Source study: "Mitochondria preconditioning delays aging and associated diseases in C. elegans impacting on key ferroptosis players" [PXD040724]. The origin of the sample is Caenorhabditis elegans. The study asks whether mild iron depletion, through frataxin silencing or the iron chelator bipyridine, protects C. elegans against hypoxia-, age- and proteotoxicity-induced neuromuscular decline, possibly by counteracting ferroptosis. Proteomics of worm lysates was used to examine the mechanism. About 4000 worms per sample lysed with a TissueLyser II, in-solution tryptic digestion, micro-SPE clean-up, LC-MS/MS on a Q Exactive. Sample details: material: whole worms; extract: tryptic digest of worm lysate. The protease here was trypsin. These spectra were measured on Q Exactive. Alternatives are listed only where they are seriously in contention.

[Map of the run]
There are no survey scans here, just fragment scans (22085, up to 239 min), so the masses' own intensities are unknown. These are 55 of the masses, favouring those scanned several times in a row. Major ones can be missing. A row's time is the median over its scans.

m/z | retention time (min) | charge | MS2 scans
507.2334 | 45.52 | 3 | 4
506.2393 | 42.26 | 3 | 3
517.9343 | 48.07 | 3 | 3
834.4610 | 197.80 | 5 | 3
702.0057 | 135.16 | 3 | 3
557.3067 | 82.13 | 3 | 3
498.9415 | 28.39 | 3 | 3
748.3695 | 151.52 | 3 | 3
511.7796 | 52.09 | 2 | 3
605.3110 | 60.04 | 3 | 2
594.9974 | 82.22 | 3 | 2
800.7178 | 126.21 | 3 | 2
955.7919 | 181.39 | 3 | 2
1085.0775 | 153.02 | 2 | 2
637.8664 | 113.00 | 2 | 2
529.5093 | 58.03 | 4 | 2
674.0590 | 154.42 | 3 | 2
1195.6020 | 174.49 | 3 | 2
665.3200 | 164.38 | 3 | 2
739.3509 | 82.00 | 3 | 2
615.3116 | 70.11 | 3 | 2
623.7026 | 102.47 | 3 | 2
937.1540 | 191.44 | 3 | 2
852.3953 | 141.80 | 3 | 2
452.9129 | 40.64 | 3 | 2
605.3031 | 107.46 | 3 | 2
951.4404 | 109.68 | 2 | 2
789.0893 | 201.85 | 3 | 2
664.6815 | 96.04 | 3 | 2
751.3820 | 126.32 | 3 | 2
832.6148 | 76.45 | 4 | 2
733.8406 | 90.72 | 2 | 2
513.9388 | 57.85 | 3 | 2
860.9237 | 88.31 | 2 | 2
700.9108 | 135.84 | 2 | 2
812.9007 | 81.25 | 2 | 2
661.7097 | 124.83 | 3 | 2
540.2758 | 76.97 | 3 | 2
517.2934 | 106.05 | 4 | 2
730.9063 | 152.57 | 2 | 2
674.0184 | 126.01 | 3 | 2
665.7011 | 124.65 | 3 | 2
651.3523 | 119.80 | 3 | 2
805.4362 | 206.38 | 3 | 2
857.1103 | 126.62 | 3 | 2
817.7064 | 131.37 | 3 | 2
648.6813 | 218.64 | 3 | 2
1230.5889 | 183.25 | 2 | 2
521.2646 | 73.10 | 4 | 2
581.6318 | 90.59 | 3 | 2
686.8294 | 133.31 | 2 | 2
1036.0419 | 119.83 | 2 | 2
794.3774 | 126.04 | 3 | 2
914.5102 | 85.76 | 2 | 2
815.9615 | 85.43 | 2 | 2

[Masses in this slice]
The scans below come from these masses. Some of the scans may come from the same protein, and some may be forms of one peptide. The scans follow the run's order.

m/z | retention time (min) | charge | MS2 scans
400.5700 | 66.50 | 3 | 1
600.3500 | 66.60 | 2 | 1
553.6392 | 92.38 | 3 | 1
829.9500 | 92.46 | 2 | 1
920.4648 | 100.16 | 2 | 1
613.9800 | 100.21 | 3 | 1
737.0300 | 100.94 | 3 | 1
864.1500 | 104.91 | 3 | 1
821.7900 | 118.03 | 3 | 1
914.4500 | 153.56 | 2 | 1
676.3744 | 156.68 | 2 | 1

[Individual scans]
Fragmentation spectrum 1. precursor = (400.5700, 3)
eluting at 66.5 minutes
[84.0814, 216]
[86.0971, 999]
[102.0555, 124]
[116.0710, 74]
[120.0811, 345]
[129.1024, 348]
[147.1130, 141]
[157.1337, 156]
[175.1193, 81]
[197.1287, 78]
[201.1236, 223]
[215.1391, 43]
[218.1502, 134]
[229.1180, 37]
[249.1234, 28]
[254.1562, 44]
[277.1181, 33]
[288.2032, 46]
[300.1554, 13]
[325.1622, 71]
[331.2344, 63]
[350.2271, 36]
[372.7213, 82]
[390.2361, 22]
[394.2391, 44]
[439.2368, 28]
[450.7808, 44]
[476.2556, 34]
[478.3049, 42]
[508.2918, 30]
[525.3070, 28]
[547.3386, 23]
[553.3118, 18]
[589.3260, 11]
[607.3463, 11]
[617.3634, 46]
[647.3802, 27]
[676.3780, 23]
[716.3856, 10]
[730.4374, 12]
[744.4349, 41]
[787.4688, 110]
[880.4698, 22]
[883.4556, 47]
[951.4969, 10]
Fragment ions: 147.1130 [y1+] | 390.2361 [y3+] | 617.3634 [y5+] | 787.4688 [y7+] | 394.2391 [y7++] | 450.7808 [y8++] | 508.2918 [y9++] | 300.1554 [b3+] | 129.1024 [y1-H2O+] | 157.1337 [a2+] | 84.0814 [imm. K-NH3] | 86.0971 [imm. L/I]
Leading candidate: LADIGLNLKDK - 0.99

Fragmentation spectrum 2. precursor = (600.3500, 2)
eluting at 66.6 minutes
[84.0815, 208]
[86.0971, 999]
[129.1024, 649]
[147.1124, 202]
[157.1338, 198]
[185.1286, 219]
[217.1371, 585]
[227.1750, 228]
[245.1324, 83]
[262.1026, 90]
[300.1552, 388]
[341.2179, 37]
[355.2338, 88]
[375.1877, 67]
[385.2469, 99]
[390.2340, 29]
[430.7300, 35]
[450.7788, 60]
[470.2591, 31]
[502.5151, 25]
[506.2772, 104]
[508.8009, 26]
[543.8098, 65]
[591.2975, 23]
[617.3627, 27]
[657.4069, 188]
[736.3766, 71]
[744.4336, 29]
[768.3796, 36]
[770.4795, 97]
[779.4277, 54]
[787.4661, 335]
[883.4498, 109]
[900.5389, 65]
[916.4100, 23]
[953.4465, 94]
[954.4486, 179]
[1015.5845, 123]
The same neutral mass as scan 1, in a different charge state and at about the same time. The peaks in common include scan 1's b3+, y1+, y3+, y5+, y7+ and y8++.
Fragment ions: 147.1124 [y1+] | 390.2340 [y3+] | 617.3627 [y5+] | 787.4661 [y7+] | 450.7788 [y8++] | 1015.5845 [y9+] | 543.8098 [y10++] | 185.1286 [b2+] | 300.1552 [b3+] | 470.2591 [b5+] | 129.1024 [y1-H2O+] | 157.1338 [a2+] | 341.2179 [int LNL] | 84.0815 [imm. K-NH3] | 86.0971 [imm. L/I]
Leading candidate: LADIGLNLKDK - 0.99

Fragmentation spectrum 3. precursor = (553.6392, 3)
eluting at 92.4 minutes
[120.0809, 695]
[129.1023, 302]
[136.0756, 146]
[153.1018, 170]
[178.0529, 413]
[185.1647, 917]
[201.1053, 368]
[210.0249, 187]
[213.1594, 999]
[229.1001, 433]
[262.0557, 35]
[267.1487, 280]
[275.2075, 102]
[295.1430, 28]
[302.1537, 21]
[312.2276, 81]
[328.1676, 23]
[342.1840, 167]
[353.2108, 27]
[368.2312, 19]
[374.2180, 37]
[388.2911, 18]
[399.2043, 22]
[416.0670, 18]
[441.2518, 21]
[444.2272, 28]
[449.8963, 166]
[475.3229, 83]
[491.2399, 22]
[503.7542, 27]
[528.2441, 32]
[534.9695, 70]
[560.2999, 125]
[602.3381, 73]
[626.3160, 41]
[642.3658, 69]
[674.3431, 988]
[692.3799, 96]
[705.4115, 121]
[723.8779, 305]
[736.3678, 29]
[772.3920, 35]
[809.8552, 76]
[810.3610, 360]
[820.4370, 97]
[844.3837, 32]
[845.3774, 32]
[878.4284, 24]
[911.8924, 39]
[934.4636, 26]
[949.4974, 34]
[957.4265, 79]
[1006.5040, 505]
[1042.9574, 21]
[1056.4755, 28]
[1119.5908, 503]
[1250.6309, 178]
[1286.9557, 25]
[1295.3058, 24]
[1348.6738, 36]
Fragment ions: 275.2075 [y2+] | 388.2911 [y3+] | 475.3229 [y4+] | 705.4115 [y6+] | 353.2108 [y6++] | 820.4370 [y7+] | 1006.5040 [y9+] | 503.7542 [y9++] | 1119.5908 [y10+] | 560.2999 [y10++] | 1250.6309 [y11+] | 674.3431 [y12++] | 449.8963 [y12+++] | 723.8779 [y13++] | 213.1594 [b2+] | 312.2276 [b3+] | 129.1023 [y1-H2O+] | 185.1647 [a2+] | 201.1053 [int PM-CO] | 229.1001 [int PM] | 302.1537 [int MLG] | 328.1676 [int VPM] | 342.1840 [int PML] | 399.2043 [int PMLG] | 441.2518 [int VPML] | 528.2441 [int PMLGE]
Leading candidate: IVVPMLGEDTESIKK - 0.99

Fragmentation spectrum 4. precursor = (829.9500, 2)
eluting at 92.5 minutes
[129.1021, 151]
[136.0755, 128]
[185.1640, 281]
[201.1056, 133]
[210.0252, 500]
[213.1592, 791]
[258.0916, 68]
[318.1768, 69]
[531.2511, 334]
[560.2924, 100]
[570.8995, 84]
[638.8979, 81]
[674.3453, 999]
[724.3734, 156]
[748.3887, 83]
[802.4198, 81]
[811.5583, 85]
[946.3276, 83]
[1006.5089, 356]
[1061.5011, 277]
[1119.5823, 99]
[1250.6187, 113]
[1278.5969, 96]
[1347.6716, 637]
Same neutral mass as scan 3, at another charge and at about the same time. Shared peaks include scan 3's b2+, y9+, y10+, y10++, y11+ and y12++.
Fragment ions: 1006.5089 [y9+] | 1119.5823 [y10+] | 560.2924 [y10++] | 1250.6187 [y11+] | 1347.6716 [y12+] | 674.3453 [y12++] | 213.1592 [b2+] | 129.1021 [y1-H2O+] | 802.4198 [y7-H2O+] | 748.3887 [b14-NH3++] | 185.1640 [a2+]
Leading candidate: IVVPMLGEDTESIKK - 0.90

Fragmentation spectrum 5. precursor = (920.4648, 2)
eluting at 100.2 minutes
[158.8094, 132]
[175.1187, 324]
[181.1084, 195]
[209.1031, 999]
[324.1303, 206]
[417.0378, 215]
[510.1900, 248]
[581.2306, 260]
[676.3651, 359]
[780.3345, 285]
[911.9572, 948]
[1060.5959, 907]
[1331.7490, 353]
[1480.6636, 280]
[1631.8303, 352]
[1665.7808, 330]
Fragment ions: 175.1187 [y1+] | 676.3651 [y6+] | 1060.5959 [y10+] | 1631.8303 [y16+] | 209.1031 [b2+] | 324.1303 [b3+] | 510.1900 [b5+] | 581.2306 [b6+] | 780.3345 [b8+] | 1665.7808 [b17+] | 181.1084 [a2+] | 911.9572 [prec-NH3++]
Leading candidate: HADDAAAQTALVSSVLDR - 0.90

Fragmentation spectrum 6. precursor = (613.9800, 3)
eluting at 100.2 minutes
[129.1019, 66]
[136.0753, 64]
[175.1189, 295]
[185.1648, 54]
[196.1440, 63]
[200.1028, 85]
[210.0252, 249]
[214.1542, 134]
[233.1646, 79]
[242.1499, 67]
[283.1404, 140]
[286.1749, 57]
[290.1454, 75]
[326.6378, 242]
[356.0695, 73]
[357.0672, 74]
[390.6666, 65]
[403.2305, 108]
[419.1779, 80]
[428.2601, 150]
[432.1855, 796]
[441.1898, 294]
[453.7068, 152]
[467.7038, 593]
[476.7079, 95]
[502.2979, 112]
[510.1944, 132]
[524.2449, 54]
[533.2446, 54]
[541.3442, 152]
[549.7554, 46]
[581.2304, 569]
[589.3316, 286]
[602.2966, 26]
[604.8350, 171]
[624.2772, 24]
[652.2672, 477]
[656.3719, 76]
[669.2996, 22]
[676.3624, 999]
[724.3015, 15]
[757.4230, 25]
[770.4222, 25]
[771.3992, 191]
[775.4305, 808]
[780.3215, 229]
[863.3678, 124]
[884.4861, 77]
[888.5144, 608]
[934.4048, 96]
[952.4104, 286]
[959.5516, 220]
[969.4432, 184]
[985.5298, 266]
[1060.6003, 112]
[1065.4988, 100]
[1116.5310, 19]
Same neutral mass as scan 5, at another charge and at about the same time. The peaks in common include scan 5's b5+, b6+, b8+, y1+, y6+ and y10+.
Fragment ions: 175.1189 [y1+] | 290.1454 [y2+] | 403.2305 [y3+] | 502.2979 [y4+] | 589.3316 [y5+] | 676.3624 [y6+] | 775.4305 [y7+] | 888.5144 [y8+] | 959.5516 [y9+] | 1060.6003 [y10+] | 510.1944 [b5+] | 581.2304 [b6+] | 652.2672 [b7+] | 326.6378 [b7++] | 780.3215 [b8+] | 390.6666 [b8++] | 441.1898 [b9++] | 952.4104 [b10+] | 476.7079 [b10++] | 1065.4988 [b11+] | 757.4230 [y7-H2O+] | 863.3678 [b9-H2O+] | 432.1855 [b9-H2O++] | 934.4048 [b10-H2O+] | 467.7038 [b10-H2O++] | 524.2449 [b11-H2O++] | 624.2772 [a7+] | 200.1028 [int AQ] | 286.1749 [int TAL]
Leading candidate: HADDAAAQTALVSSVLDR - 0.99

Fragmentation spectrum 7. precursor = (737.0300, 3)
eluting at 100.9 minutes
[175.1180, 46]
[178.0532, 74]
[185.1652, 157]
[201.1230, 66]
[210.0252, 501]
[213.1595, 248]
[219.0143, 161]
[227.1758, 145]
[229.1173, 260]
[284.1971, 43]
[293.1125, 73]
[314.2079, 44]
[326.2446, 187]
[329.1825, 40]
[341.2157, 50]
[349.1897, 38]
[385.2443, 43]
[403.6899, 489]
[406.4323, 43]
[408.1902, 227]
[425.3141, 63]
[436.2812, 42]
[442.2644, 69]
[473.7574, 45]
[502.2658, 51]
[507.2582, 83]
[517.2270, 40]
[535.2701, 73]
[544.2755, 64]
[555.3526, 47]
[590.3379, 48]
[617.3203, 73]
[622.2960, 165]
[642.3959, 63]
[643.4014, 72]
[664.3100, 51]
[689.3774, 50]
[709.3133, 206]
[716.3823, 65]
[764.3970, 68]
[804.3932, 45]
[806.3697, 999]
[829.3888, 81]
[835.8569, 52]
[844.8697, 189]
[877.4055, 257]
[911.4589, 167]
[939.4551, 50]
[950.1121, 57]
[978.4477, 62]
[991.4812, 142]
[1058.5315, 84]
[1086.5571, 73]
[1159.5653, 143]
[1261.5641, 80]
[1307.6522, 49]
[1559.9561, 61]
Fragment ions: 408.1902 [y3+] | 507.2582 [y4+] | 622.2960 [y5+] | 709.3133 [y6+] | 806.3697 [y7+] | 403.6899 [y7++] | 877.4055 [y8+] | 978.4477 [y9+] | 829.3888 [y15++] | 229.1173 [b2+] | 201.1230 [a2+] | 227.1758 [int II]
Leading candidate: LDPIIHELENGTAPSDVC[+57.0215]TK - 0.90

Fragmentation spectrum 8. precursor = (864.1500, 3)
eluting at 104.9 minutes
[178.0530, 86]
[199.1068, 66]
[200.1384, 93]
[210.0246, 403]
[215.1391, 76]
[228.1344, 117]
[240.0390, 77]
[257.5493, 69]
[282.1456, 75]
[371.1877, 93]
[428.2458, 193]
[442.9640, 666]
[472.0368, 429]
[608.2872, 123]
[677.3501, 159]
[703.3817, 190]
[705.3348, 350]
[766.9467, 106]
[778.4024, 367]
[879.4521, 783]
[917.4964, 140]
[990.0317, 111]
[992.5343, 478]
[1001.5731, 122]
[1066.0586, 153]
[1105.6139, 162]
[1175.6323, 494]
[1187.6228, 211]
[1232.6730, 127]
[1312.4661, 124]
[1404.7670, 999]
Fragment ions: 677.3501 [y6+] | 778.4024 [y7+] | 879.4521 [y8+] | 992.5343 [y9+] | 1105.6139 [y10+] | 1404.7670 [y13+] | 766.9467 [y14++] | 1001.5731 [y19++] | 199.1068 [int PT] | 200.1384 [int AK] | 215.1391 [int TL]
Leading candidate: KLFAEVEVAAKPTTLITTNTSSLR - 0.90

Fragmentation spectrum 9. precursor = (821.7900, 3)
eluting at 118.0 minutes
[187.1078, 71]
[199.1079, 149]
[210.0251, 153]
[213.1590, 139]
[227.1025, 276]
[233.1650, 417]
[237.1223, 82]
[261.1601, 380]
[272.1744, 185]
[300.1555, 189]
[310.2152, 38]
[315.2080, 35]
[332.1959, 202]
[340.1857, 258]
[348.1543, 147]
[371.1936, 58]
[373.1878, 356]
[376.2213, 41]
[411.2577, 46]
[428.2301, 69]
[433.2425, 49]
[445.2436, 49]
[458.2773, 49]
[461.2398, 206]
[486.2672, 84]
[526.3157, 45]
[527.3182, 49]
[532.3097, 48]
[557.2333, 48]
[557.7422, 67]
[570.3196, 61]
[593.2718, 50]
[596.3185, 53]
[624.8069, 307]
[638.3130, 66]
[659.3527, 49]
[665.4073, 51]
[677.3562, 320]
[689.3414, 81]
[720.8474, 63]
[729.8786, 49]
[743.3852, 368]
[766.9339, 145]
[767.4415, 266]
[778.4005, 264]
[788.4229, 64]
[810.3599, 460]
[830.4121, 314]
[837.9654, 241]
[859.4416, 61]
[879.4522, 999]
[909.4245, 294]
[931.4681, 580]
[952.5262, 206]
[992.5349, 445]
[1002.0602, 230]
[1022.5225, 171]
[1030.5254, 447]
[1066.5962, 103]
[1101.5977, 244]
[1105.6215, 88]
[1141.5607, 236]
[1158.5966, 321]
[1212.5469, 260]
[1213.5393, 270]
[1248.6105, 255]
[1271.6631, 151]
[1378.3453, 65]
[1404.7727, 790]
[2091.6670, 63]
Fragment ions: 677.3562 [y6+] | 778.4005 [y7+] | 879.4522 [y8+] | 992.5349 [y9+] | 1105.6215 [y10+] | 1404.7727 [y13+] | 766.9339 [y14++] | 837.9654 [y16++] | 1101.5977 [y21++] | 261.1601 [b2+] | 332.1959 [b3+] | 461.2398 [b4+] | 689.3414 [b6+] | 788.4229 [b7+] | 859.4416 [b8+] | 445.2436 [y4-NH3+] | 659.3527 [y6-H2O+] | 233.1650 [a2+] | 433.2425 [a4+] | 300.1555 [int AEV] | 348.1543 [int FAE] | 371.1936 [int EVAA] | 767.4415 [y14++ isotope]
Leading candidate: LFAEVEVAAKPTTLITTNTSSLR picked at isotope +1 - 0.99

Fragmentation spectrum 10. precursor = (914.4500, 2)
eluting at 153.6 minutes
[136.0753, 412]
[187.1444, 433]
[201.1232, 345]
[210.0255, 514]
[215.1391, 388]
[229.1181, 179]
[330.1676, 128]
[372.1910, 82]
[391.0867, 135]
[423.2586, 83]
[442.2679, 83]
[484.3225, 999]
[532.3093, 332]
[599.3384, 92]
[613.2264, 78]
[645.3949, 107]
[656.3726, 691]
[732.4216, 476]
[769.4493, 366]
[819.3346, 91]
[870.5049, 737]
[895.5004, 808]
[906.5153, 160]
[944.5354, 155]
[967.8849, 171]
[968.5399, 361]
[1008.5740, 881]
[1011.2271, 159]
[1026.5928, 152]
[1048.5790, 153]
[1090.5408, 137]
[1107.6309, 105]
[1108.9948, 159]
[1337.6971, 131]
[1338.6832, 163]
Fragment ions: 532.3093 [y5+] | 645.3949 [y6+] | 732.4216 [y7+] | 895.5004 [y8+] | 1008.5740 [y9+] | 1107.6309 [y10+] | 1337.6971 [y12+] | 229.1181 [b2+] | 330.1676 [b3+] | 819.3346 [b7+] | 201.1232 [a2+] | 136.0753 [imm. Y]
Leading candidate: DLTC[+57.0215]DDVIYSLGQSLK picked at isotope +1 - 0.99

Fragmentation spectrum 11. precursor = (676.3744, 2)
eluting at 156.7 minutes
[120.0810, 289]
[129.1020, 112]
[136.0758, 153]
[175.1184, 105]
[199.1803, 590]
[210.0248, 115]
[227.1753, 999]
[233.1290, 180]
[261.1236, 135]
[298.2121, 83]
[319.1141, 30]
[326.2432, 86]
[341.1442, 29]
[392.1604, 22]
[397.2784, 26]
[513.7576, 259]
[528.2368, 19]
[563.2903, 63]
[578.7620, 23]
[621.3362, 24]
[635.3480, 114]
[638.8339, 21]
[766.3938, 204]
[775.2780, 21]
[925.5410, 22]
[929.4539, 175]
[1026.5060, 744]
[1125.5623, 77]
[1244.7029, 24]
Fragment ions: 175.1184 [y1+] | 635.3480 [y5+] | 766.3938 [y6+] | 929.4539 [y7+] | 1026.5060 [y8+] | 513.7576 [y8++] | 563.2903 [y9++] | 227.1753 [b2+] | 326.2432 [b3+] | 199.1803 [a2+] | 233.1290 [int PY-CO] | 261.1236 [int PY] | 392.1604 [int PYM] | 120.0810 [imm. F] | 136.0758 [imm. Y]
Leading candidate: LLVPYMFEALR - 0.99

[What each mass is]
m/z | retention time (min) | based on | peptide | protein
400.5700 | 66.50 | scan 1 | LADIGLNLKDK | B0272.3
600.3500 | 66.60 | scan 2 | LADIGLNLKDK | B0272.3
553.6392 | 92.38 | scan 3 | IVVPMLGEDTESIKK | spp-3
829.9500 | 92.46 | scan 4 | IVVPMLGEDTESIKK | spp-3
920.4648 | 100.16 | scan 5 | HADDAAAQTALVSSVLDR | B0272.3
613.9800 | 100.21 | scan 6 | HADDAAAQTALVSSVLDR | B0272.3
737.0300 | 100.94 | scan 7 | LDPIIHELENGTAPSDVC[+57.0215]TK | spp-3
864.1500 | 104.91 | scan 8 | KLFAEVEVAAKPTTLITTNTSSLR | B0272.3
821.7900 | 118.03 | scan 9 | LFAEVEVAAKPTTLITTNTSSLR picked at isotope +1 | B0272.3
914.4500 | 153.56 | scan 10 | DLTC[+57.0215]DDVIYSLGQSLK picked at isotope +1 | tsg-101
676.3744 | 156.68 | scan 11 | LLVPYMFEALR | B0272.3

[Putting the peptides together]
- Scans 1, 2, 5, 6, 8, 9 and 11: 5 peptides of Probable 3-hydroxyacyl-CoA dehydrogenase B0272.3 (B0272.3, P41938). These scans cover residues 77-94, 124-158 and 217-227 of its 309 residues.
- Scans 3, 4 and 7: 2 peptides of Saposin B-type domain-containing protein (spp-3, Q22336). These scans cover residues 35-49 and 77-96 of its 100 residues.